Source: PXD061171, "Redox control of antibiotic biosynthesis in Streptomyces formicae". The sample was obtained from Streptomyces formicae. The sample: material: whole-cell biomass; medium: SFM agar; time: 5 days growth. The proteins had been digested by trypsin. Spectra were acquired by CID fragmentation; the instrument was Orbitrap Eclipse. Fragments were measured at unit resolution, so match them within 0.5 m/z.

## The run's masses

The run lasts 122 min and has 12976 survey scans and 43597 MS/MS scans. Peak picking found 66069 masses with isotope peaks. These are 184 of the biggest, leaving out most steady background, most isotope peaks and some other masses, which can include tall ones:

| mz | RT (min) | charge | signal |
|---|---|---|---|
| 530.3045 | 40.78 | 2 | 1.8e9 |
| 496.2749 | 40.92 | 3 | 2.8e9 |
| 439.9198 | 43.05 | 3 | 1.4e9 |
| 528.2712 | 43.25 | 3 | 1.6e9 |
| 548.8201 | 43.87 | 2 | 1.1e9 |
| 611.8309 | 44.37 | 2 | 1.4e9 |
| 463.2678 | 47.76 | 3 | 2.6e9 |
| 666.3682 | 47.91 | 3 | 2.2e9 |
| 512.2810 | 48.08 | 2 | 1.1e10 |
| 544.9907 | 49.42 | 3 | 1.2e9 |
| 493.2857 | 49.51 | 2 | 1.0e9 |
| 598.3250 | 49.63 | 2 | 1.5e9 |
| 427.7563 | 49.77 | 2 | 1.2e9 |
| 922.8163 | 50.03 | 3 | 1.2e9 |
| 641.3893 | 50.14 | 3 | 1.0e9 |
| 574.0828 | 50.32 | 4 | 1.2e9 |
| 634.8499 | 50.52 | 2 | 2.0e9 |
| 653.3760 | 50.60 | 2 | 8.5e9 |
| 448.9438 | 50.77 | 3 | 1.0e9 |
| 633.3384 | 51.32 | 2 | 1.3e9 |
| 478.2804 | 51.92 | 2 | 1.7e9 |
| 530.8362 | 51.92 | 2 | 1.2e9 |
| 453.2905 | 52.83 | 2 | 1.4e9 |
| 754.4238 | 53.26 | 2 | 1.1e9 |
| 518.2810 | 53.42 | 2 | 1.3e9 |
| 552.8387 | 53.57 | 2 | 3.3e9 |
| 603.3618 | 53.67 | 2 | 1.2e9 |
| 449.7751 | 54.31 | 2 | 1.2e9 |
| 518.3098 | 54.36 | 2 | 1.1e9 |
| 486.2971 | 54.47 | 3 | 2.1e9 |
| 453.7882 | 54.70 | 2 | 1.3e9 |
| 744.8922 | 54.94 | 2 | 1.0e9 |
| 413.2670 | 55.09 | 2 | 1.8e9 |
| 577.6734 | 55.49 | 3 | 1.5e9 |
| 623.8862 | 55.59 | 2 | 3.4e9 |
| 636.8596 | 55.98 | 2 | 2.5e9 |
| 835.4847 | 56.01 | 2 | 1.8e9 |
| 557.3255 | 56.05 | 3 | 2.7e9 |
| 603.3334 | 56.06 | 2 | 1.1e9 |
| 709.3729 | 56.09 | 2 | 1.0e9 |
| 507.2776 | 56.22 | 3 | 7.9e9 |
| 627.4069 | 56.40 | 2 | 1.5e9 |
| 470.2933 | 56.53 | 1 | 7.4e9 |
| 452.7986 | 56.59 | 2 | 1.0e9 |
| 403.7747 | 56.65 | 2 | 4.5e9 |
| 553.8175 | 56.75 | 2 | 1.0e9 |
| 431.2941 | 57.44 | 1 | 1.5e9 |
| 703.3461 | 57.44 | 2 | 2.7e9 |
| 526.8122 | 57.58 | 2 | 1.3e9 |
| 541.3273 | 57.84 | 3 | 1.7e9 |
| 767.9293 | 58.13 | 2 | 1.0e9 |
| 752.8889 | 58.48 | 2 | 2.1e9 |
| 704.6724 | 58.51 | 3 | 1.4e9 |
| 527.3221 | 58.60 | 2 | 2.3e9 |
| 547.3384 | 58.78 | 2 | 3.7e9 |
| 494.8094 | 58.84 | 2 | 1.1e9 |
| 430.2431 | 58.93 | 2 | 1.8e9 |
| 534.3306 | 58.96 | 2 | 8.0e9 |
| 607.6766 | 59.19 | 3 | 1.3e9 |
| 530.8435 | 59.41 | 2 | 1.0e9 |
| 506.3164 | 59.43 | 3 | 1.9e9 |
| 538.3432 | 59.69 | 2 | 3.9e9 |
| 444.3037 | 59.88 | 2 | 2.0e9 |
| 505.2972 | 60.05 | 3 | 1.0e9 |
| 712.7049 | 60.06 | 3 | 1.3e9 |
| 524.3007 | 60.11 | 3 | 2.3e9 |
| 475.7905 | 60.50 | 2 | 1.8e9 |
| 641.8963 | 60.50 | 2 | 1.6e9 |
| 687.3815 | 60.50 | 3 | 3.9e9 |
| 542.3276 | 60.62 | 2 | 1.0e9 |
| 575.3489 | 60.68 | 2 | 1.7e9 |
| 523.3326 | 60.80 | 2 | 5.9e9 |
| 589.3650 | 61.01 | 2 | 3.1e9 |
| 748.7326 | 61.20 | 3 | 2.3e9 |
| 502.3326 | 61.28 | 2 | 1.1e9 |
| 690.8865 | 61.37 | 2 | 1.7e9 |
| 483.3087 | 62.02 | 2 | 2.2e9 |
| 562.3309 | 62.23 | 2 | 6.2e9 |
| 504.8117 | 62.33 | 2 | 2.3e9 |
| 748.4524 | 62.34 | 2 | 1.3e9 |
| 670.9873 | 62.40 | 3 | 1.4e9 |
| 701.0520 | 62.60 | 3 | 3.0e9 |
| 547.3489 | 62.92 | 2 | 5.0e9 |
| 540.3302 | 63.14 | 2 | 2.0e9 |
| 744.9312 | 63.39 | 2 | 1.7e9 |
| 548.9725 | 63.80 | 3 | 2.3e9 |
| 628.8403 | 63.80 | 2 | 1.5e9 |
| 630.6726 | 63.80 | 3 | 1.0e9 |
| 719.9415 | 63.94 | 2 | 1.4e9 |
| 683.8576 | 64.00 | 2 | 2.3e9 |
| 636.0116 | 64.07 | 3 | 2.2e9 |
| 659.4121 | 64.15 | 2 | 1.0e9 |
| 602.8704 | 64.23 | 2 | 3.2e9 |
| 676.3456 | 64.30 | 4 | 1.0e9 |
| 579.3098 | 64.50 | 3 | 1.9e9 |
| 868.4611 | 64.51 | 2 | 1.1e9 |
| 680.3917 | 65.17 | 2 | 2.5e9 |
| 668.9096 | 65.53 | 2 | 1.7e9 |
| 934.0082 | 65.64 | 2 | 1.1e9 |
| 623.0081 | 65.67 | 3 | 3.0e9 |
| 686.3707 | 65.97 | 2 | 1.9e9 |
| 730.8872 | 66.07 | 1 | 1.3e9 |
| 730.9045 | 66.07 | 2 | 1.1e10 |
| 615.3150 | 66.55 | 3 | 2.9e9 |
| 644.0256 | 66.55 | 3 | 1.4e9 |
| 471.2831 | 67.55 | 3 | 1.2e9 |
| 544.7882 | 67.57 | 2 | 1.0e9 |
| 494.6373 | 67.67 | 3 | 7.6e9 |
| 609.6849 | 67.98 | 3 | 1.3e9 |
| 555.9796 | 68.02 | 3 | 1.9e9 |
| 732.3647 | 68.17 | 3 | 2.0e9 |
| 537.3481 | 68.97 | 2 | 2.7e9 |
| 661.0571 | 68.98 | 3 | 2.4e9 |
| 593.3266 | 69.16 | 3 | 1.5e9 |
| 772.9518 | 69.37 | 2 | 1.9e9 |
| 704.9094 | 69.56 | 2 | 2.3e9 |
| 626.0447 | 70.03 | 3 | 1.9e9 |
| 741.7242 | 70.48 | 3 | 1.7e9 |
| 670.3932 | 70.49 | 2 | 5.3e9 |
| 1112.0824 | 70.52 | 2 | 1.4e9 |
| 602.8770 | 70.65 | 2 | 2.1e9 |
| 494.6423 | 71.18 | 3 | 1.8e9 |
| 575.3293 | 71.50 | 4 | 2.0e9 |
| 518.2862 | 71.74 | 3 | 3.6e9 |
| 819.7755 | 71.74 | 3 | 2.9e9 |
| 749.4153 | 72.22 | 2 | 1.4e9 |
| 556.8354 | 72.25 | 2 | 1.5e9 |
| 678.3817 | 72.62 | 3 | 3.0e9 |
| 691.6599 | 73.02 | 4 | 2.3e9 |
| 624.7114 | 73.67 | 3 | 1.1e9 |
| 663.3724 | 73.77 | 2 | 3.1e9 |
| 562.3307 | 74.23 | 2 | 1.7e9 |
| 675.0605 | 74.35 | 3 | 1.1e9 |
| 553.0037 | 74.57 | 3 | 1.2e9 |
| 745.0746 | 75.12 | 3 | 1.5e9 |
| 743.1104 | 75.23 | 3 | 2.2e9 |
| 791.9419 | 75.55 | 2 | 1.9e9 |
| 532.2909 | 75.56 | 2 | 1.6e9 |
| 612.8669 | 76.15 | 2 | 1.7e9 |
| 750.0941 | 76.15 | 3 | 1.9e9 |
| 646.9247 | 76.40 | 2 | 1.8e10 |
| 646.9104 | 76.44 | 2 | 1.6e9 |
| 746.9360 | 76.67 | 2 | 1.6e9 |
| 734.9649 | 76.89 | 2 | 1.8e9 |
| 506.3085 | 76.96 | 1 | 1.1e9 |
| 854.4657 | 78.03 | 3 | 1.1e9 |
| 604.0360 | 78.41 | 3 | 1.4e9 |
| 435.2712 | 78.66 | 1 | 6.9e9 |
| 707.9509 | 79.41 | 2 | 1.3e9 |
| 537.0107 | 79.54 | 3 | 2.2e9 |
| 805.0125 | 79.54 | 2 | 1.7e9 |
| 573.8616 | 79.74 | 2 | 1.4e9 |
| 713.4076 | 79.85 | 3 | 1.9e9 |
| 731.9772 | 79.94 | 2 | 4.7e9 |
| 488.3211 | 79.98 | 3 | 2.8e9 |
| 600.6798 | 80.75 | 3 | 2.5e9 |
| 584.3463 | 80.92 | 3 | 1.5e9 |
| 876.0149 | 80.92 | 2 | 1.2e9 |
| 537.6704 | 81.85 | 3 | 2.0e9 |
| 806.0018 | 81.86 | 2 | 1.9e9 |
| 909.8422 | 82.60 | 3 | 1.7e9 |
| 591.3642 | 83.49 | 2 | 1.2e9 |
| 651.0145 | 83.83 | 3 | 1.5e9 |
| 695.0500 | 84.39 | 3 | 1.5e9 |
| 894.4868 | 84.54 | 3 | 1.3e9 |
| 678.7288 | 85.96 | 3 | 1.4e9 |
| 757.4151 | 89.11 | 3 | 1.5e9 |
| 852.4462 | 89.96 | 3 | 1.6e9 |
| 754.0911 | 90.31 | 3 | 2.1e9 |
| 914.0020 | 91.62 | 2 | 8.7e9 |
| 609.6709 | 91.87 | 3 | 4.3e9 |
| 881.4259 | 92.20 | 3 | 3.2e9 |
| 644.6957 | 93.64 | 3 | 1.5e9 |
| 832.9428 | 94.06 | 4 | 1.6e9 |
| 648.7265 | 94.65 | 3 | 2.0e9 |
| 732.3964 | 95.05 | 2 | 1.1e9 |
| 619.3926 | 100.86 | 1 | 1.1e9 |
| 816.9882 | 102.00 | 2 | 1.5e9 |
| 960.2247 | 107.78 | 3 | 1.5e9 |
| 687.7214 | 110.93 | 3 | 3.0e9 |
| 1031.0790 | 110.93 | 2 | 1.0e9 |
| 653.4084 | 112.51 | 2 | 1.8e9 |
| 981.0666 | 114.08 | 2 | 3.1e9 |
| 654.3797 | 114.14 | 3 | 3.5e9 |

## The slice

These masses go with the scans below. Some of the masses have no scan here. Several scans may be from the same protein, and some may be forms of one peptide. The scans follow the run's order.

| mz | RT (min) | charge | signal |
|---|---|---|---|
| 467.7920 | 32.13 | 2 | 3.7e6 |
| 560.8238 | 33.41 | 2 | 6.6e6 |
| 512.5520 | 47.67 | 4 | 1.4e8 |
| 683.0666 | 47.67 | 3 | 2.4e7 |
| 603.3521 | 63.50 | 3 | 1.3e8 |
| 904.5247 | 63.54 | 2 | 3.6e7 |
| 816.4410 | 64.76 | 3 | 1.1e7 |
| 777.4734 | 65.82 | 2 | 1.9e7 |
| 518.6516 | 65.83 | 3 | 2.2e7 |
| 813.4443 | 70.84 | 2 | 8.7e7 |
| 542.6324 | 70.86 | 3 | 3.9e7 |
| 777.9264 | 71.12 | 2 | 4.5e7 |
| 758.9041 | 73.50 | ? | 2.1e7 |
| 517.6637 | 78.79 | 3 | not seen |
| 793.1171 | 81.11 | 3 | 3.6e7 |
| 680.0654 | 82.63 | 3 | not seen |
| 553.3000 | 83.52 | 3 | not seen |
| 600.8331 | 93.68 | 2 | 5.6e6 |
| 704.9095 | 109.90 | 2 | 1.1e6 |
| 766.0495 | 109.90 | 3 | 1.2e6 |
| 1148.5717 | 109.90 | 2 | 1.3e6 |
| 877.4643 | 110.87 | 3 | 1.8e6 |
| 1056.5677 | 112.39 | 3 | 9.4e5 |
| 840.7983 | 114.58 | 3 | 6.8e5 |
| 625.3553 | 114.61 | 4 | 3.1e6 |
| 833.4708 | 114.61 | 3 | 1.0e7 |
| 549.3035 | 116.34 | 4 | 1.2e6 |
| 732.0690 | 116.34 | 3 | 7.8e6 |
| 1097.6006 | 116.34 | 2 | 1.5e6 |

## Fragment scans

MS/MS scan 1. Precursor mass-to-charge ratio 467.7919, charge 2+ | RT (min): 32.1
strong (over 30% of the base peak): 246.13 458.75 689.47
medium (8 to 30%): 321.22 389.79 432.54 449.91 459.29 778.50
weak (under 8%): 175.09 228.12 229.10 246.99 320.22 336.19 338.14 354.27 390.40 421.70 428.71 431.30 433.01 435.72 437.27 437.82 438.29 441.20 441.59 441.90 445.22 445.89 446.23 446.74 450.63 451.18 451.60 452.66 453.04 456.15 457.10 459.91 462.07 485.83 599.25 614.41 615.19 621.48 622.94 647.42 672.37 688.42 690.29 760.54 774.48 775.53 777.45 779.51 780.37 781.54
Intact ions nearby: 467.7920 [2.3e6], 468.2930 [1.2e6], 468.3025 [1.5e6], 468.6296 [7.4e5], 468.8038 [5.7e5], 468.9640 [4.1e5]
Candidate: unidentified

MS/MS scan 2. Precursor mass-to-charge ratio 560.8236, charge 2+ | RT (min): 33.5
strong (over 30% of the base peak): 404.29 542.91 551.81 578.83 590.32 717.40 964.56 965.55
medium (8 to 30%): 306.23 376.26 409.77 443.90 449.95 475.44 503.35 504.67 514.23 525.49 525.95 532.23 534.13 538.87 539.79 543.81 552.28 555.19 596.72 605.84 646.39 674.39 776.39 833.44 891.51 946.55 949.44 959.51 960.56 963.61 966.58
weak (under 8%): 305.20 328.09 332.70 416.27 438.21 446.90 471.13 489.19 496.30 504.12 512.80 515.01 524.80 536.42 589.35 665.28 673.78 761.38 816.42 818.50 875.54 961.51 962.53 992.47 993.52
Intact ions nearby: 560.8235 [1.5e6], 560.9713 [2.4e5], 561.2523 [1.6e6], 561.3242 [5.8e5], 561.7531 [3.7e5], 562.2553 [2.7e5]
Candidate: (tmtpro)-VAGGTAGGAR (99%)
Peak annotations: 646.39 y(8)+ | 717.40 y(9)+ +A | 404.29 b(1)+ +(tmtpro)-V | 475.44 b(2)+ +A | 761.38 b(6)+ | 818.50 b(7)+ +G | 875.54 b(8)+ +G | 946.55 b(9)+ +A | 376.26 a(1)+ | 532.23 y(6)+ or b(3)+ | 551.81 precursor-H2O++

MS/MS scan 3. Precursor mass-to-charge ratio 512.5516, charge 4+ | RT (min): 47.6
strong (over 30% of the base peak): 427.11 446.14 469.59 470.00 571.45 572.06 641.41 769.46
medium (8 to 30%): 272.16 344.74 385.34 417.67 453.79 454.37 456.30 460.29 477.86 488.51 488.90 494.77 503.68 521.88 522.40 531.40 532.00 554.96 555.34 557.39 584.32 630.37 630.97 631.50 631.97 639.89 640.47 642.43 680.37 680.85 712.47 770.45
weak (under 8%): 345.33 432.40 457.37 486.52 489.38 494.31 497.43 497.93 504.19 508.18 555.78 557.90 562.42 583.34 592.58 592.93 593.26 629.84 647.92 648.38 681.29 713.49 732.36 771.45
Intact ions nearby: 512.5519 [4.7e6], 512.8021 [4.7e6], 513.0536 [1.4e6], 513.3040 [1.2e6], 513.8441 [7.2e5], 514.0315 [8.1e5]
Candidate: (tmtpro)-VAGRPVASVHGAGQALPR (99%)
Peak annotations: 272.16 y(2)+ +PR | 456.30 y(4)+ +AL | 584.32 y(5)+ +Q | 641.41 y(6)+ +G | 712.47 y(7)+ +A | 769.46 y(8)+ +G | 453.79 y(9)++ +H | 631.97 y(13)++ | 680.37 y(14)++ +P | 344.74 b(4)++ | 521.88 b(8)++ | 571.45 b(9)++ +V | 639.89 b(10)++ +H | 427.11 b(10)+++ | 446.14 b(11)+++ +G | 470.00 b(12)+++ +A | 385.34 y(3)+ or y(8)++ | 642.43 y(6)+ isotope | 713.49 y(7)+ isotope | 770.45 y(8)+ isotope

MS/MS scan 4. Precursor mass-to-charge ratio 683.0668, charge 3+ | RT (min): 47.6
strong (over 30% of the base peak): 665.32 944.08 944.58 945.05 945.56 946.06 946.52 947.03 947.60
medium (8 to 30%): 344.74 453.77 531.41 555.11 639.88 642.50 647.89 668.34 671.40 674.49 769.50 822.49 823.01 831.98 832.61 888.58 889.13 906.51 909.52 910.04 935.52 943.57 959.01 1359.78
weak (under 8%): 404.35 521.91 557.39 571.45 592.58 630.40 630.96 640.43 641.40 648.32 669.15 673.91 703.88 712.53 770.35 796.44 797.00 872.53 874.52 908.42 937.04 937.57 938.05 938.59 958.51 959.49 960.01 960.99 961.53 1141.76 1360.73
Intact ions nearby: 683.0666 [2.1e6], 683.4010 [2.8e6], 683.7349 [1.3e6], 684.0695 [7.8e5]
Same neutral mass as scan 3, at another charge and at about the same time. Shared peaks include scan 3's b(4)++, b(8)++, b(9)++, b(10)++, y(6)+, y(7)+, y(8)+ and y(9)++.
Candidate: (tmtpro)-VAGRPVASVHGAGQALPR (99%)
Peak annotations: 641.40 y(6)+ | 712.53 y(7)+ +A | 769.50 y(8)+ +G | 906.51 y(9)+ +H | 453.77 y(9)++ | 1359.78 y(14)+ | 822.49 y(17)++ +AGR | 404.35 b(1)+ +(tmtpro)-V | 344.74 b(4)++ +AGR | 521.91 b(8)++ | 1141.76 b(9)+ +V | 571.45 b(9)++ | 639.88 b(10)++ +H | 668.34 b(11)++ +G | 703.88 b(12)++ +A | 796.44 b(14)++ +GQ | 531.41 b(14)+++ | 831.98 b(15)++ +A | 555.11 b(15)+++ | 888.58 b(16)++ +L | 937.04 b(17)++ +P | 630.96 b(10)-H2O++ | 671.40 b(4)-NH3+ or y(14)-H2O++ | 770.35 y(8)+ isotope | 1360.73 y(14)+ isotope

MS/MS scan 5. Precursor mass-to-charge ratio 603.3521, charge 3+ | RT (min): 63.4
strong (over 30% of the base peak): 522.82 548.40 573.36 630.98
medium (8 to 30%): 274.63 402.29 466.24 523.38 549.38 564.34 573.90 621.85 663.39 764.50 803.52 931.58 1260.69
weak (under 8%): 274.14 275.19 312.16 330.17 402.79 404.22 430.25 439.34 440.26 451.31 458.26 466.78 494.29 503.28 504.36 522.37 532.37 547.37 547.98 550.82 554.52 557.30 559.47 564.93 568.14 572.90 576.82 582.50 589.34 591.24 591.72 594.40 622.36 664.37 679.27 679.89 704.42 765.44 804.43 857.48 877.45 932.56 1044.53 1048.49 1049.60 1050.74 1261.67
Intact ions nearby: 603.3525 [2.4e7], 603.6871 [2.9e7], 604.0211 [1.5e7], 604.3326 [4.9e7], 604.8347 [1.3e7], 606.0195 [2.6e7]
Candidate: (tmtpro)-VGDQVQLTDPK(tmtpro) (99%)
Peak annotations: 451.31 y(1)+ +K(tmtpro) | 548.40 y(2)+ +P | 274.63 y(2)++ | 663.39 y(3)+ +D | 764.50 y(4)+ +T | 439.34 y(5)++ +L | 503.28 y(6)++ +Q | 704.42 b(4)+ | 803.52 b(5)+ +V | 402.29 b(5)++ | 931.58 b(6)+ +Q | 466.24 b(6)++ | 1044.53 b(7)+ +L | 522.82 b(7)++ | 573.36 b(8)++ +T | 1260.69 b(9)+ +D | 630.98 b(9)++ | 430.25 y(5)-H2O++ | 494.29 y(6)-H2O++ | 564.34 b(8)-H2O++ | 621.85 b(9)-H2O++ | 549.38 y(2)+ isotope | 664.37 y(3)+ isotope | 765.44 y(4)+ isotope | 804.43 b(5)+ isotope | 932.56 b(6)+ isotope | 1261.67 b(9)+ isotope

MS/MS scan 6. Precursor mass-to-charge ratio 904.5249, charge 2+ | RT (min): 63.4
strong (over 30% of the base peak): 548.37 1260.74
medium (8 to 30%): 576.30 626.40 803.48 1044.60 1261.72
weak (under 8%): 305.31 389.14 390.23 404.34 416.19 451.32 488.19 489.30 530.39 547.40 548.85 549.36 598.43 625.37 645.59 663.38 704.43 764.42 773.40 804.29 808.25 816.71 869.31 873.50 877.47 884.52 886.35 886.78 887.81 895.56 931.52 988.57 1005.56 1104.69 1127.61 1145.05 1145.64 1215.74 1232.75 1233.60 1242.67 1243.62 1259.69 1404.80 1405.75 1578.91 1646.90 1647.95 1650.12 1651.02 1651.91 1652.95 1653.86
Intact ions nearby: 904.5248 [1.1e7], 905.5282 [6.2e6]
Same neutral mass as scan 5, at another charge and at about the same time. The peaks in common include scan 5's b(4)+, b(5)+, b(6)+, b(7)+, b(9)+, y(1)+, y(3)+ and y(4)+.
Candidate: (tmtpro)-VGDQVQLTDPK(tmtpro) (99%)
Peak annotations: 451.32 y(1)+ +K(tmtpro) | 663.38 y(3)+ +DP | 764.42 y(4)+ +T | 877.47 y(5)+ +L | 1005.56 y(6)+ +Q | 1104.69 y(7)+ +V | 1232.75 y(8)+ +Q | 1404.80 y(10)+ +GD | 404.34 b(1)+ +(tmtpro)-V | 576.30 b(3)+ +GD | 704.43 b(4)+ +Q | 803.48 b(5)+ +V | 931.52 b(6)+ +Q | 1044.60 b(7)+ +L | 1145.64 b(8)+ +T | 1260.74 b(9)+ +D | 530.39 y(2)-H2O+ | 988.57 y(6)-NH3+ | 1215.74 y(8)-NH3+ | 1127.61 b(8)-H2O+ | 1242.67 b(9)-H2O+ | 548.37 y(2)+ or a(3)+ | 804.29 b(5)+ isotope | 1233.60 y(8)+ isotope | 1261.72 b(9)+ isotope | 1405.75 y(10)+ isotope

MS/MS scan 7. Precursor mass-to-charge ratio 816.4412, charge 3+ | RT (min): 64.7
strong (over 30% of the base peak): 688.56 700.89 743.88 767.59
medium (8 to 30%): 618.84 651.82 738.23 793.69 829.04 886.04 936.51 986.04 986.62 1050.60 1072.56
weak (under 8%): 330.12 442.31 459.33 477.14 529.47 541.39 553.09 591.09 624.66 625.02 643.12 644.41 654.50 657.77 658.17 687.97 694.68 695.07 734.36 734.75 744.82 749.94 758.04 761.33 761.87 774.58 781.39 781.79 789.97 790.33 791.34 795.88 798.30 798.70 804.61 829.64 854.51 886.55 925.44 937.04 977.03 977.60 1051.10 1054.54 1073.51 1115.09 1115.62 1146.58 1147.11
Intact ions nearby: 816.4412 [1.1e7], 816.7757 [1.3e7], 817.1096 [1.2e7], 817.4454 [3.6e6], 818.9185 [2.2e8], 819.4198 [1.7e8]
Candidate: (tmtpro)-HVLC(cam)EK(tmtpro)PLANTVEEAE (99%)
Peak annotations: 477.14 y(4)+ | 791.34 y(7)+ +NTV | 1072.56 y(10)+ +PLA | 442.31 b(1)+ +(tmtpro)-H | 541.39 b(2)+ +V | 654.50 b(3)+ +L | 688.56 b(6)++ +C(cam)EK(tmtpro) | 793.69 b(8)++ +PL | 829.04 b(9)++ +A | 886.04 b(10)++ +N | 936.51 b(11)++ +T | 986.04 b(12)++ +V | 1050.60 b(13)++ +E | 700.89 b(13)+++ | 1115.09 b(14)++ +E | 767.59 b(15)+++ +A | 925.44 b(5)-H2O+ | 618.84 b(11)-H2O+++ | 651.82 b(12)-H2O+++ | 743.88 b(14)+++ or y(11)-H2O++ | 1073.51 y(10)+ isotope

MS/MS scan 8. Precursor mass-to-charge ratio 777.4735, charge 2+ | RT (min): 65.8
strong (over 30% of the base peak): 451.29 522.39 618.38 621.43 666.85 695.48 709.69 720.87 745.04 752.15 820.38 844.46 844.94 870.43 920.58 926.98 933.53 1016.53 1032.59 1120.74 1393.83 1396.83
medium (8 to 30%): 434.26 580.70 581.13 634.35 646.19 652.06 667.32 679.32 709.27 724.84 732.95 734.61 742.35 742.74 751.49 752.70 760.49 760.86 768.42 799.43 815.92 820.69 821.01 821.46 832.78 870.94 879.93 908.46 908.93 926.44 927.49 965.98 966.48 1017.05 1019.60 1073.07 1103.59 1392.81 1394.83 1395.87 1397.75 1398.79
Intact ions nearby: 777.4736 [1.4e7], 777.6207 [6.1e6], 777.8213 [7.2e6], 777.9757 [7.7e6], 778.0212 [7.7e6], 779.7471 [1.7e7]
Candidate: (tmtpro)-ETVGEIVAK(tmtpro) (99%)
Peak annotations: 451.29 y(1)+ +K(tmtpro) | 522.39 y(2)+ +A | 621.43 y(3)+ +V | 734.61 y(4)+ +I | 920.58 y(6)+ +GE | 1019.60 y(7)+ +V | 1120.74 y(8)+ +T | 434.26 b(1)+ +(tmtpro)-E | 634.35 b(3)+ +TV | 820.38 b(5)+ +GE | 933.53 b(6)+ +I | 1032.59 b(7)+ +V | 1103.59 b(8)+ +A | 768.42 precursor-H2O++

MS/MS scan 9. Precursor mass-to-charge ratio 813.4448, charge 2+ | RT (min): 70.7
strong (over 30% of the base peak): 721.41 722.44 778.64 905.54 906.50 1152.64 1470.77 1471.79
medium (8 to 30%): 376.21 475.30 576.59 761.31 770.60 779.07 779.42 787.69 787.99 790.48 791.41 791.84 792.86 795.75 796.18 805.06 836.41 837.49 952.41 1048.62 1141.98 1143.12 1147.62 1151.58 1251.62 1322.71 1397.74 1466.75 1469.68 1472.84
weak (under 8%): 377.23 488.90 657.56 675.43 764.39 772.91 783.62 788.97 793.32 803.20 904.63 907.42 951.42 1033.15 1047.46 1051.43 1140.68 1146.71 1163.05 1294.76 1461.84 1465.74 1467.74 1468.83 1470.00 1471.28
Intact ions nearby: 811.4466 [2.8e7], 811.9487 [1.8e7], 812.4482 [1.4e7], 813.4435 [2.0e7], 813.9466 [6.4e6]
Candidate: (tmtpro)-AVTVDDAAVFTGR (99%)
Peak annotations: 721.41 y(7)+ | 836.41 y(8)+ +D | 951.42 y(9)+ +D | 1151.58 y(11)+ +TV | 376.21 b(1)+ +(tmtpro)-A | 475.30 b(2)+ +V | 675.43 b(4)+ +TV | 790.48 b(5)+ +D | 905.54 b(6)+ +D | 1047.46 b(8)+ +AA | 1146.71 b(9)+ +V | 657.56 b(4)-H2O+

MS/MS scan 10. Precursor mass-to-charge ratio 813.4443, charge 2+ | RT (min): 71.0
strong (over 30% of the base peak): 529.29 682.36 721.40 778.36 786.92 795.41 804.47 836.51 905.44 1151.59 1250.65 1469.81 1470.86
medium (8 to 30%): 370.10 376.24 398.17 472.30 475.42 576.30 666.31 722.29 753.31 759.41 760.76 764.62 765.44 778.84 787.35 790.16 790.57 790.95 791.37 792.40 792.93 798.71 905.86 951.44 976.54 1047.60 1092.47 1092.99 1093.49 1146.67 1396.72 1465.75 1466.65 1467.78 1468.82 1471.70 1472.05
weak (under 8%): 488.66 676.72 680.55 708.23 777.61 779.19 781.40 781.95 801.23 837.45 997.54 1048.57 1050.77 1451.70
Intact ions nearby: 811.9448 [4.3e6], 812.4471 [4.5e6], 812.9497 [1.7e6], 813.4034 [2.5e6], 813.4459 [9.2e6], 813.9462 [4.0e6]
The same precursor as scan 9 and at about the same time. Recurring here: scan 9's b(5)+, b(6)+, b(8)+, b(9)+, y(7)+, y(8)+, y(9)+ and y(11)+.
Candidate: (tmtpro)-AVTVDDAAVFTGR (99%)
Peak annotations: 721.40 y(7)+ | 836.51 y(8)+ +D | 951.44 y(9)+ +D | 1151.59 y(11)+ +TV | 1250.65 y(12)+ +V | 376.24 b(1)+ +(tmtpro)-A | 475.42 b(2)+ +V | 790.57 b(5)+ +TVD | 905.44 b(6)+ +D | 976.54 b(7)+ +A | 1047.60 b(8)+ +A | 1146.67 b(9)+ +V | 1451.70 b(12)+ +FTG | 576.30 b(3)+ or y(11)++ | 804.47 precursor-H2O++ | 722.29 y(7)+ isotope | 837.45 y(8)+ isotope | 1048.57 b(8)+ isotope

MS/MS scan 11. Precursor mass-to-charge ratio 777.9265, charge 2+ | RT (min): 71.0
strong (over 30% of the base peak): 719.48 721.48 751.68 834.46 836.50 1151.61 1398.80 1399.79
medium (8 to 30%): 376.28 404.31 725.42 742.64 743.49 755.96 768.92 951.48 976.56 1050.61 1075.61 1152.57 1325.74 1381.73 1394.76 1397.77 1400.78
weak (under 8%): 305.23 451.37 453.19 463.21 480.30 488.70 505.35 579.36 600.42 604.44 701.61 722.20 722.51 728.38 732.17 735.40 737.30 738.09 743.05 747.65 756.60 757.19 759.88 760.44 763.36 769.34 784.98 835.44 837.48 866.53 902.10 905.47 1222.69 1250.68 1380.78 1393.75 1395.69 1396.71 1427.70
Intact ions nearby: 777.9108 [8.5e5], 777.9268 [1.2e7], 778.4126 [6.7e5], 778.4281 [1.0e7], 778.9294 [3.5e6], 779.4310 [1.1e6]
Relative to scan 10, this peptide measures about 71.04 Da lighter. Recurring here: scan 10's y(7)+, y(8)+, y(9)+ and y(11)+. Shifted by that mass: scan 10's b(2)+ to 404.31 (b(1)+ here), b(5)+ to 719.48 (b(4)+ here), b(6)+ to 834.46 (b(5)+ here), b(7)+ to 905.47 (b(6)+ here), b(8)+ to 976.56 (b(7)+ here).
Candidate: (tmtpro)-VTVDDAAVFTGR (99%)
Peak annotations: 480.30 y(4)+ | 579.36 y(5)+ +V | 721.48 y(7)+ +AA | 836.50 y(8)+ +D | 951.48 y(9)+ +D | 1050.61 y(10)+ +V | 1151.61 y(11)+ +T | 404.31 b(1)+ +(tmtpro)-V | 505.35 b(2)+ +T | 604.44 b(3)+ +V | 719.48 b(4)+ +D | 834.46 b(5)+ +D | 905.47 b(6)+ +A | 976.56 b(7)+ +A | 1075.61 b(8)+ +V | 1222.69 b(9)+ +F | 1380.78 b(11)+ +TG | 463.21 y(4)-NH3+ | 376.28 a(1)+ | 768.92 precursor-H2O++ | 835.44 b(5)+ isotope | 837.48 y(8)+ isotope | 1152.57 y(11)+ isotope

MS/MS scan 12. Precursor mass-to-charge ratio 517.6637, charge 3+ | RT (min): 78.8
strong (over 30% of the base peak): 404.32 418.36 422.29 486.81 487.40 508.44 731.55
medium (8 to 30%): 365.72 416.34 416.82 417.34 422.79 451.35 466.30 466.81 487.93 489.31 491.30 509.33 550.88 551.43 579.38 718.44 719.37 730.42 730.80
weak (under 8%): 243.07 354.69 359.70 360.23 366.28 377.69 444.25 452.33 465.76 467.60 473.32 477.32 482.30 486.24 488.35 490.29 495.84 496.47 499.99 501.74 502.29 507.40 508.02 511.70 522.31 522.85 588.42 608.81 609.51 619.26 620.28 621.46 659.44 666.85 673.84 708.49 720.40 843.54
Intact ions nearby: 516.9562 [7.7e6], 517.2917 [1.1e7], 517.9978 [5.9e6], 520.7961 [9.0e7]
Candidate: (tmtpro)-IAVAALEAGK(tmtpro) (99%)
Peak annotations: 451.35 y(1)+ +K(tmtpro) | 508.44 y(2)+ +G | 579.38 y(3)+ +A | 708.49 y(4)+ +E | 482.30 y(7)++ +AAL | 418.36 b(1)+ +(tmtpro)-I | 489.31 b(2)+ +A | 588.42 b(3)+ +V | 659.44 b(4)+ +A | 730.42 b(5)+ +A | 365.72 b(5)++ | 843.54 b(6)+ +L | 422.29 b(6)++ | 486.81 b(7)++ +E | 550.88 b(9)++ +AG | 491.30 y(2)-NH3+ | 452.33 y(1)+ isotope | 490.29 b(2)+ isotope | 509.33 y(2)+ isotope

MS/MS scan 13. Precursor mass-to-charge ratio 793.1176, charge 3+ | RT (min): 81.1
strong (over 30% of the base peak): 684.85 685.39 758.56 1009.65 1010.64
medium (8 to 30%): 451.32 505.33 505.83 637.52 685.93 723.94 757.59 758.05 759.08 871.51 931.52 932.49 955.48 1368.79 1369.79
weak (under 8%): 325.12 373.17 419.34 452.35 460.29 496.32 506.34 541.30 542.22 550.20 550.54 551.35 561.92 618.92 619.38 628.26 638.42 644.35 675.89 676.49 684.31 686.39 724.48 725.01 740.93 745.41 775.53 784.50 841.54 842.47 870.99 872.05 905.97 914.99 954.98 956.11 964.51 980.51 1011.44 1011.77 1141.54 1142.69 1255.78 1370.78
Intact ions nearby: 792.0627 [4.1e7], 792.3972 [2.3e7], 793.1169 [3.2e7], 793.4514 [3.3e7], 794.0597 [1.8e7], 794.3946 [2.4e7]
Candidate: (tmtpro)-NPQTGEPINIPAGFSVK(tmtpro) (99%)
Peak annotations: 451.32 y(1)+ +K(tmtpro) | 550.54 y(2)+ +V | 637.52 y(3)+ +S | 841.54 y(5)+ +GF | 1009.65 y(7)+ +PA | 505.33 y(7)++ | 561.92 y(8)++ +I | 618.92 y(9)++ +N | 723.94 y(11)++ +PI | 419.34 b(1)+ +(tmtpro)-N | 745.41 b(4)+ +PQT | 1141.54 b(8)+ | 1255.78 b(9)+ +N | 1368.79 b(10)+ +I | 684.85 b(10)++ | 870.99 b(14)++ | 931.52 b(6)+ or y(15)++ | 955.48 b(16)-H2O++ or b(16)-NH3++ | 452.35 y(1)+ isotope | 638.42 y(3)+ isotope | 1010.64 y(7)+ isotope | 1142.69 b(8)+ isotope

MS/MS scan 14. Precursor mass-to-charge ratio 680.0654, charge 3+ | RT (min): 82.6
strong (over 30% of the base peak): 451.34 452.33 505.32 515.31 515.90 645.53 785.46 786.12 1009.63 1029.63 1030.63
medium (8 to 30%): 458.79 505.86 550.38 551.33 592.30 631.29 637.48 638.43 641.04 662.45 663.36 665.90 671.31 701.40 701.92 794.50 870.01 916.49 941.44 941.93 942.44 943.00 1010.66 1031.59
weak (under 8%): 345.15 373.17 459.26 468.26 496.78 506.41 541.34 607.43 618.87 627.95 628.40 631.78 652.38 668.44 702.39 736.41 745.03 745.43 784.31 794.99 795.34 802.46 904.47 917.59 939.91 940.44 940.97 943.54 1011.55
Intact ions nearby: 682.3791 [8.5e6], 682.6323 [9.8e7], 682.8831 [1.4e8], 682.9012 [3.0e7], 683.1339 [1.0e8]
Against scan 13, the neutral mass is about 339.16 Da lighter. Shared peaks include scan 13's y(1)+, y(2)+, y(3)+, y(7)+ and y(7)++. Moved by the same mass, divided by the ion's charge: scan 13's b(8)+ to 802.46 (b(5)+ here), b(9)+ to 916.49 (b(6)+ here), b(10)+ to 1029.63 (b(7)+ here), b(10)++ to 515.31 (b(7)++ here), b(14)++ to 701.40 (b(11)++ here).
Candidate: (tmtpro)-TGEPINIPAGFSVK(tmtpro) (99%)
Peak annotations: 451.34 y(1)+ +K(tmtpro) | 550.38 y(2)+ +V | 637.48 y(3)+ +S | 1009.63 y(7)+ | 505.32 y(7)++ | 592.30 b(3)+ +(tmtpro)-TGE | 802.46 b(5)+ +PI | 916.49 b(6)+ +N | 458.79 b(6)++ | 1029.63 b(7)+ +I | 515.31 b(7)++ | 627.95 b(10)++ +PAG | 701.40 b(11)++ +F | 745.03 b(12)++ +S | 794.50 b(13)++ +V | 671.31 b(4)-H2O+ | 785.46 b(13)-H2O++ | 452.33 y(1)+ isotope | 551.33 y(2)+ isotope | 638.43 y(3)+ isotope | 917.59 b(6)+ isotope | 1010.66 y(7)+ isotope | 1030.63 b(7)+ isotope

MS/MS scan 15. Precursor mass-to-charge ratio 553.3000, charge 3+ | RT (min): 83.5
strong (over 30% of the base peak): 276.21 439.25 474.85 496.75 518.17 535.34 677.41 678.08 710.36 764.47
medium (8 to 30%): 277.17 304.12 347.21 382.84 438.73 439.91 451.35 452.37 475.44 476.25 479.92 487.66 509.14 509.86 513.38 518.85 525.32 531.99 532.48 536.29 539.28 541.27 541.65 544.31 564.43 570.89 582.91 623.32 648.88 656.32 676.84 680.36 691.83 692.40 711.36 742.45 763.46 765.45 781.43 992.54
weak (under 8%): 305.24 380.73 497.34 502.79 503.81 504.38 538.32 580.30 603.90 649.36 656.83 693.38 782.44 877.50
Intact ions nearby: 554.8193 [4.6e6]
Candidate: (tmtpro)-FPSGALASFEATR (99%)
Peak annotations: 276.21 y(2)+ +TR | 347.21 y(3)+ +A | 476.25 y(4)+ +E | 623.32 y(5)+ +F | 710.36 y(6)+ +S | 781.43 y(7)+ +A | 603.90 y(12)++ | 764.47 b(5)+ | 877.50 b(6)+ +L | 439.25 b(6)++ | 474.85 b(7)++ +A | 518.17 b(8)++ +S | 656.32 b(10)++ +FE | 691.83 b(11)++ +A | 742.45 b(12)++ +T | 502.79 y(10)-H2O++ | 582.91 b(9)-H2O++ | 711.36 y(6)+ isotope | 765.45 b(5)+ isotope | 782.44 y(7)+ isotope

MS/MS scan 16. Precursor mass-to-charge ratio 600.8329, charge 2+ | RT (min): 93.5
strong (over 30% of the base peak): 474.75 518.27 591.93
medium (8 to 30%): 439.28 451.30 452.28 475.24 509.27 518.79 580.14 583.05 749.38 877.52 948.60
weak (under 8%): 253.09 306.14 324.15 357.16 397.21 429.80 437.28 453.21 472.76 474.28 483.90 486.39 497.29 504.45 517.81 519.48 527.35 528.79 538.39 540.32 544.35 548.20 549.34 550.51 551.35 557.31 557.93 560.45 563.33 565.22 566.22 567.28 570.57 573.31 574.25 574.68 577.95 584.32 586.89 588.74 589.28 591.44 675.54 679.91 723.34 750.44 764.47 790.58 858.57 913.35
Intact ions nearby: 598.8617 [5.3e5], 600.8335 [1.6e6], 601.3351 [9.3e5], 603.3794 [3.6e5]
Relative to scan 15, the neutral mass is about 457.23 Da lighter. Shared peaks include that scan's b(5)+ and b(6)+. Moved by the same mass: that scan's y(6)+ to 253.09 (y(2)+ here), y(7)+ to 324.15 (y(3)+ here).
Candidate: (tmtpro)-FPSGALASF (99%)
Peak annotations: 253.09 y(2)+ +SF | 324.15 y(3)+ +A | 437.28 y(4)+ +L | 565.22 y(6)+ +GA | 749.38 y(8)+ +PS | 452.28 b(1)+ +(tmtpro)-F | 764.47 b(5)+ | 877.52 b(6)+ +L | 948.60 b(7)+ +A | 306.14 y(3)-H2O+ | 591.93 precursor-H2O++ | 453.21 b(1)+ isotope | 750.44 y(8)+ isotope

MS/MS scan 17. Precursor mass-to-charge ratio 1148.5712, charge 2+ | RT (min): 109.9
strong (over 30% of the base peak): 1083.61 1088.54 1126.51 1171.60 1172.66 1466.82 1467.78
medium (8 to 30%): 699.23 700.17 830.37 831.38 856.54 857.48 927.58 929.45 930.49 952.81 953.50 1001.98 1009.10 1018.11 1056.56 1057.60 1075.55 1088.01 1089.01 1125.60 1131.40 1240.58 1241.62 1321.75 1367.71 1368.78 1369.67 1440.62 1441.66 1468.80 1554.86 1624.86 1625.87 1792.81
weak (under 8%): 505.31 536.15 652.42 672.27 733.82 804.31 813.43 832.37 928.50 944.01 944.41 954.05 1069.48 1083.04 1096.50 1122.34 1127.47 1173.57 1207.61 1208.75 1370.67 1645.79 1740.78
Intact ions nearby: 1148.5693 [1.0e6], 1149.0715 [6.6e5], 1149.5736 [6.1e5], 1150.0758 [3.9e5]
Candidate: (tmtpro)-TVFGFAEDPVVSADFDYL (99%)
Peak annotations: 672.27 y(5)+ | 830.37 y(7)+ +SA | 929.45 y(8)+ +V | 1125.60 y(10)+ +PV | 1240.58 y(11)+ +D | 1369.67 y(12)+ +E | 1440.62 y(13)+ +A | 505.31 b(2)+ +(tmtpro)-TV | 652.42 b(3)+ +F | 856.54 b(5)+ +GF | 927.58 b(6)+ +A | 1056.56 b(7)+ +E | 1171.60 b(8)+ +D | 1367.71 b(10)+ +PV | 1466.82 b(11)+ +V | 1624.86 b(13)+ +SA | 831.38 y(7)+ isotope | 928.50 b(6)+ isotope | 930.49 y(8)+ isotope | 1057.60 b(7)+ isotope | 1172.66 b(8)+ isotope | 1370.67 y(12)+ isotope

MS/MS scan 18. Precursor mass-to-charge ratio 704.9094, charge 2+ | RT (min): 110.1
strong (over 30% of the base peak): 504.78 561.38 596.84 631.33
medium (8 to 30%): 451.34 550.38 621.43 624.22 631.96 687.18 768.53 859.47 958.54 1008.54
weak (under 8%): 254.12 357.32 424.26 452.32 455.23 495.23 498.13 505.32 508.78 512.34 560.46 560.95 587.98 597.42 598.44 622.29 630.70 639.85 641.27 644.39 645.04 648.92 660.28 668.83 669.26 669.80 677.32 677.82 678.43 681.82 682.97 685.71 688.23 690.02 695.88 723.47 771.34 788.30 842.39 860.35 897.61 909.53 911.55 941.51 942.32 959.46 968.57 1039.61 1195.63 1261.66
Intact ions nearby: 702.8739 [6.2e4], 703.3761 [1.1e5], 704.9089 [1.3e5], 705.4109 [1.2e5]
Candidate: no confident match

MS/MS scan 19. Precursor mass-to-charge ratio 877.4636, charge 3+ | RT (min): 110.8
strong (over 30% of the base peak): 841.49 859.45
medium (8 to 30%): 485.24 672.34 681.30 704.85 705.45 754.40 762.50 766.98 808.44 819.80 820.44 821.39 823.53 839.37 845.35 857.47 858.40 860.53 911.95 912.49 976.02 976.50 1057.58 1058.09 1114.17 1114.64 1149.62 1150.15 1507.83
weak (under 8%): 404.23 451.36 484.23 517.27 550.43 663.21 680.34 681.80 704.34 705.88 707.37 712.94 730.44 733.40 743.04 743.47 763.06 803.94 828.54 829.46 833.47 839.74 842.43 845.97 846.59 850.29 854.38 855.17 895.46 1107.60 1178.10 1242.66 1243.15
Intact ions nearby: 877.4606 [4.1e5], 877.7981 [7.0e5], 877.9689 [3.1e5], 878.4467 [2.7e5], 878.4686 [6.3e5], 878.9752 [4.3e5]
Candidate: (tmtpro)-AGSGALGDLGAHIVDLAQYLAGEQ (90%)
Peak annotations: 404.23 y(4)+ | 517.27 y(5)+ +L | 680.34 y(6)+ +Y | 808.44 y(7)+ +Q | 1107.60 y(10)+ +DLA | 712.94 b(13)++ | 762.50 b(14)++ +V | 819.80 b(15)++ +D | 911.95 b(17)++ +LA | 976.02 b(18)++ +Q | 1057.58 b(19)++ +Y | 1114.17 b(20)++ +L | 1149.62 b(21)++ +A | 1178.10 b(22)++ +G | 1242.66 b(23)++ +E | 663.21 y(6)-NH3+ | 743.47 b(6)-H2O+

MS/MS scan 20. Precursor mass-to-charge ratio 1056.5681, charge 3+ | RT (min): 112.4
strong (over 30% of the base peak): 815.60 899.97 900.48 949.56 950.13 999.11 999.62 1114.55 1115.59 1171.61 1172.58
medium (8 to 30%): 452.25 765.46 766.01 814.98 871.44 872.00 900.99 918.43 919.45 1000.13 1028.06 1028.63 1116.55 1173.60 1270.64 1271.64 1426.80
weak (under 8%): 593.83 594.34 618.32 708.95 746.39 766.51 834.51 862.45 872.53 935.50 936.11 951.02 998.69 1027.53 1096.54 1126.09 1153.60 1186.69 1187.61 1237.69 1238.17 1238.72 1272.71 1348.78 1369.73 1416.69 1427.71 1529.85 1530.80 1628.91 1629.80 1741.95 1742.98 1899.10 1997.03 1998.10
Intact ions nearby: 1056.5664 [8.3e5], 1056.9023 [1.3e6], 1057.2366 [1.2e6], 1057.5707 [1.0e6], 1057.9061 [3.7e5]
Candidate: (tmtpro)-FPGLDPAAIDDIVLGVVGPVGDQGSDIAR (99%)
Peak annotations: 618.32 y(6)+ | 746.39 y(7)+ +Q | 918.43 y(9)+ +GD | 1114.55 y(11)+ +PV | 1171.61 y(12)+ +G | 1270.64 y(13)+ +V | 1369.73 y(14)+ +V | 1426.80 y(15)+ +G | 452.25 b(1)+ +(tmtpro)-F | 834.51 b(5)+ | 1186.69 b(9)+ | 593.83 b(9)++ | 1416.69 b(11)+ +DD | 1529.85 b(12)+ +I | 765.46 b(12)++ | 1628.91 b(13)+ +V | 814.98 b(13)++ | 1741.95 b(14)+ +L | 871.44 b(14)++ | 900.48 b(15)++ +G | 949.56 b(16)++ +V | 1997.03 b(17)+ +V | 999.11 b(17)++ | 1028.06 b(18)++ +G | 1096.54 y(11)-H2O+ | 1153.60 y(12)-H2O+ | 862.45 b(14)-H2O++ | 919.45 y(9)+ isotope | 1115.59 y(11)+ isotope | 1172.58 y(12)+ isotope | 1187.61 b(9)+ isotope | 1271.64 y(13)+ isotope | 1427.71 y(15)+ isotope | 1629.80 b(13)+ isotope | 1742.98 b(14)+ isotope | 1998.10 b(17)+ isotope

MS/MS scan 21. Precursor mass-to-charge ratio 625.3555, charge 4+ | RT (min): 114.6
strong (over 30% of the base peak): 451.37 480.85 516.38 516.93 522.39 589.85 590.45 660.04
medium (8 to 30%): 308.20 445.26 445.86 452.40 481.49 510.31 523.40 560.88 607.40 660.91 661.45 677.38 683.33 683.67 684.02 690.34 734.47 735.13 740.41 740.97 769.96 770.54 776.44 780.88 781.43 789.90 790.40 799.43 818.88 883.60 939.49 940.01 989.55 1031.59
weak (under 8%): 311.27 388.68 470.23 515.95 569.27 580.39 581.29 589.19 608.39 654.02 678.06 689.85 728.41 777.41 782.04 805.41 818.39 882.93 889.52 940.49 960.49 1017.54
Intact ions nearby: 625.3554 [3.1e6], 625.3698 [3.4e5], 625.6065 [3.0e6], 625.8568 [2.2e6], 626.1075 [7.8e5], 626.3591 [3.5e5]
Candidate: (tmtpro)-DADAVLAAFAETVGEIVAK(tmtpro) (99%)
Peak annotations: 451.37 y(1)+ +K(tmtpro) | 522.39 y(2)+ +A | 311.27 y(3)++ +V | 510.31 y(7)++ | 560.88 y(8)++ +T | 769.96 y(12)++ | 805.41 y(13)++ +A | 677.38 b(4)+ | 776.44 b(5)+ +V | 889.52 b(6)+ +L | 960.49 b(7)+ +A | 480.85 b(7)++ | 1031.59 b(8)+ +A | 516.38 b(8)++ | 589.85 b(9)++ +F | 690.34 b(11)++ +AE | 740.41 b(12)++ +T | 789.90 b(13)++ +V | 818.88 b(14)++ +G | 882.93 b(15)++ +E | 939.49 b(16)++ +I | 734.47 y(4)+ or y(11)++ | 452.40 y(1)+ isotope | 523.40 y(2)+ isotope | 777.41 b(5)+ isotope

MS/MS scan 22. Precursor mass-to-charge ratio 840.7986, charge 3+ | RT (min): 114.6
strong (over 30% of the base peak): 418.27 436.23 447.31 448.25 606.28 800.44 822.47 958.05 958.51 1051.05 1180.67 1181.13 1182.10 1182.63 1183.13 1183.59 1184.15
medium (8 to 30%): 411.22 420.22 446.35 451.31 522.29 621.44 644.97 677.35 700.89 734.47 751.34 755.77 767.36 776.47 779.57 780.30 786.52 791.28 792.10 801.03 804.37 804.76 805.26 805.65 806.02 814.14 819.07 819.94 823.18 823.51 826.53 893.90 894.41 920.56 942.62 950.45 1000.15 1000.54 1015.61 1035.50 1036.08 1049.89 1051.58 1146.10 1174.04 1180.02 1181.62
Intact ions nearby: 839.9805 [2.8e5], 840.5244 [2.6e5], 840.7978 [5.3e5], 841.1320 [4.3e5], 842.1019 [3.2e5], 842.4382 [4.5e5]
Candidate: (tmtpro)-DADAVLAAFAETVGEIVAK(tmtpro) and a sodium ion in place of a proton (+21.982 Da), position not fixed by the fragments (40%); alternatively something else (60%)
Peak annotations: 451.31 y(1)+ +K(tmtpro) | 522.29 y(2)+ +A | 621.44 y(3)+ +V | 734.47 y(4)+ +I | 920.56 y(6)+ +GE | 958.05 y(16)++ | 1015.61 y(17)++ +D | 1051.05 y(18)++ +A | 420.22 b(1)+ +(tmtpro)-D | 606.28 b(3)+ +AD | 677.35 b(4)+ +A | 776.47 b(5)+ +V | 700.89 b(11)++ | 751.34 b(12)++ +T | 801.03 b(13)++ +V | 893.90 b(15)++ +GE | 950.45 b(16)++ +I | 1000.15 b(17)++ +V | 1035.50 b(18)++ +A | 942.62 b(7)-H2O+ | 792.10 b(13)-H2O++

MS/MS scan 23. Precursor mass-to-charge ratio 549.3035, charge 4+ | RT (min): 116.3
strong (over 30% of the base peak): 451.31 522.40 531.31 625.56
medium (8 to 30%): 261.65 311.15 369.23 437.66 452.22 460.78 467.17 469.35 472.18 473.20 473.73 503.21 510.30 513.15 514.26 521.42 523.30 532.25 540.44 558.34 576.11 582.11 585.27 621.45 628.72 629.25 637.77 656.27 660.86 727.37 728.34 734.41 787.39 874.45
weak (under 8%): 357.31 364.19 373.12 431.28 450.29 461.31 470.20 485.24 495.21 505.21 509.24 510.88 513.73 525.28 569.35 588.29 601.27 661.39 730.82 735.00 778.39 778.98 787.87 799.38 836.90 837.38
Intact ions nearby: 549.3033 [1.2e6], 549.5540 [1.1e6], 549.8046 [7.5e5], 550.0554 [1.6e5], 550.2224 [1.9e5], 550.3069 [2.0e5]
Compared with scan 21, this peptide measures about 304.21 Da lighter. Recurring here: that scan's y(1)+, y(2)+ and y(7)++. Shifted by that mass: scan 21's b(4)+ to 373.12, b(5)+ to 472.18, b(6)+ to 585.27, b(7)+ to 656.27, b(8)+ to 727.37.
Candidate: DADAVLAAFAETVGEIVAK(tmtpro) (99%)
Peak annotations: 451.31 y(1)+ +K(tmtpro) | 522.40 y(2)+ +A | 261.65 y(2)++ | 621.45 y(3)+ +V | 460.78 y(6)++ +GEI | 510.30 y(7)++ +V | 625.56 y(9)++ +ET | 660.86 y(10)++ +A | 373.12 b(4)+ | 472.18 b(5)+ +V | 585.27 b(6)+ +L | 656.27 b(7)+ +A | 727.37 b(8)+ +A | 874.45 b(9)+ +F | 437.66 b(9)++ | 473.20 b(10)++ +A | 588.29 b(12)++ +ET | 637.77 b(13)++ +V | 730.82 b(15)++ +GE | 787.39 b(16)++ +I | 836.90 b(17)++ +V | 778.39 b(16)-H2O++ | 734.41 y(4)+ or y(11)++ | 452.22 y(1)+ isotope | 523.30 y(2)+ isotope | 728.34 b(8)+ isotope

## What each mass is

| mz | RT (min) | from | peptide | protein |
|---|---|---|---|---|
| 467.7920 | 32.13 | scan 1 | unassigned | - |
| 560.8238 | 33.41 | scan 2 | (tmtpro)-VAGGTAGGAR | Oxidoreductase (A0A291QK96) |
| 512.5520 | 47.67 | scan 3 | (tmtpro)-VAGRPVASVHGAGQALPR | SgaA-like protein (A0A291QGR2) |
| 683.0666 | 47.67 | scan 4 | (tmtpro)-VAGRPVASVHGAGQALPR | SgaA-like protein (A0A291QGR2) |
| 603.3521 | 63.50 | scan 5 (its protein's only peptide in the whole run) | (tmtpro)-VGDQVQLTDPK(tmtpro) | tRNA (adenine(58)-N(1))-methyltransferase TrmI (A0A291Q421) (rests on one peptide) |
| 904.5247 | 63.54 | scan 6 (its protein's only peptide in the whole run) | (tmtpro)-VGDQVQLTDPK(tmtpro) | tRNA (adenine(58)-N(1))-methyltransferase TrmI (A0A291Q421) (rests on one peptide) |
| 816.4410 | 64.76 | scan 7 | (tmtpro)-HVLC(cam)EK(tmtpro)PLANTVEEAE | Oxidoreductase (A0A291QK96) |
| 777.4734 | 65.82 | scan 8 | (tmtpro)-ETVGEIVAK(tmtpro) | DNA-binding protein HU 1 (A0A291Q9G9) |
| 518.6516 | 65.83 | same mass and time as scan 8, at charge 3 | (tmtpro)-ETVGEIVAK(tmtpro) | DNA-binding protein HU 1 (A0A291Q9G9) |
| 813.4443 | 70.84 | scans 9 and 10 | (tmtpro)-AVTVDDAAVFTGR | Oxidoreductase (A0A291QK96) |
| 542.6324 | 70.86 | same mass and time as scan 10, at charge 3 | (tmtpro)-AVTVDDAAVFTGR | Oxidoreductase (A0A291QK96) |
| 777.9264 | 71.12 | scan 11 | (tmtpro)-VTVDDAAVFTGR | Oxidoreductase (A0A291QK96) |
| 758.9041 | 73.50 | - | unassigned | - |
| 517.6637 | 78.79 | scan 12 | (tmtpro)-IAVAALEAGK(tmtpro) | Oxidoreductase (A0A291QK96) |
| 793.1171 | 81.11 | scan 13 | (tmtpro)-NPQTGEPINIPAGFSVK(tmtpro) | DNA-binding protein HU 1 (A0A291Q9G9) |
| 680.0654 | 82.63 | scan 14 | (tmtpro)-TGEPINIPAGFSVK(tmtpro) | DNA-binding protein HU 1 (A0A291Q9G9) |
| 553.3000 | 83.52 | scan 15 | (tmtpro)-FPSGALASFEATR | Oxidoreductase (A0A291QK96) |
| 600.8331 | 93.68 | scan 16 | (tmtpro)-FPSGALASF | Oxidoreductase (A0A291QK96) |
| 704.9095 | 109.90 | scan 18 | unassigned | - |
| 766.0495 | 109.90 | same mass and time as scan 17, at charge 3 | (tmtpro)-TVFGFAEDPVVSADFDYL | SgaA-like protein (A0A291QGR2) |
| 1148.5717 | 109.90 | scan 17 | (tmtpro)-TVFGFAEDPVVSADFDYL | SgaA-like protein (A0A291QGR2) |
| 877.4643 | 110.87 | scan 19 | (tmtpro)-AGSGALGDLGAHIVDLAQYLAGEQ | Oxidoreductase (A0A291QK96) |
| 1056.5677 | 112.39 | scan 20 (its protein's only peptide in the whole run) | (tmtpro)-FPGLDPAAIDDIVLGVVGPVGDQGSDIAR | 3-ketoacyl-CoA thiolase, Acetyl-CoA acetyltransferase (A0A291QKY9) (rests on one peptide) |
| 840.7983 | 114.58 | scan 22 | (tmtpro)-DADAVLAAFAETVGEIVAK(tmtpro) and a sodium ion in place of a proton (+21.982 Da), position not fixed by the fragments (only a guess) | DNA-binding protein HU 1 (A0A291Q9G9), if the peptide is right |
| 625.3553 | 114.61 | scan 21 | (tmtpro)-DADAVLAAFAETVGEIVAK(tmtpro) | DNA-binding protein HU 1 (A0A291Q9G9) |
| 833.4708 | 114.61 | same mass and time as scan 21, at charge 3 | (tmtpro)-DADAVLAAFAETVGEIVAK(tmtpro) | DNA-binding protein HU 1 (A0A291Q9G9) |
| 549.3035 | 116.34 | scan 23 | DADAVLAAFAETVGEIVAK(tmtpro) | DNA-binding protein HU 1 (A0A291Q9G9) |
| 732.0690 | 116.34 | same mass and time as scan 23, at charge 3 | DADAVLAAFAETVGEIVAK(tmtpro) | DNA-binding protein HU 1 (A0A291Q9G9) |
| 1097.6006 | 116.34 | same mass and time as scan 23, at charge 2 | DADAVLAAFAETVGEIVAK(tmtpro) | DNA-binding protein HU 1 (A0A291Q9G9) |

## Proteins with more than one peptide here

- Scans 2, 7, 9, 10, 11, 12, 15, 16 and 19: 8 peptides of Oxidoreductase (KY5_6929, A0A291QK96). These scans cover residues 97-122, 193-216, 249-258 and 261-286 of its 408 residues.
- Scans 3, 4 and 17: 2 peptides of SgaA-like protein (KY5_5982c, A0A291QGR2). These scans cover residues 184-201 and 205-222 of its 283 residues.
- Scans 8, 13, 14, 21 and 23: 4 peptides of DNA-binding protein HU 1 (KY5_3107c, A0A291Q9G9). These scans cover residues 20-38 and 63-79 of its 93 residues. Scan 22 may belong here too.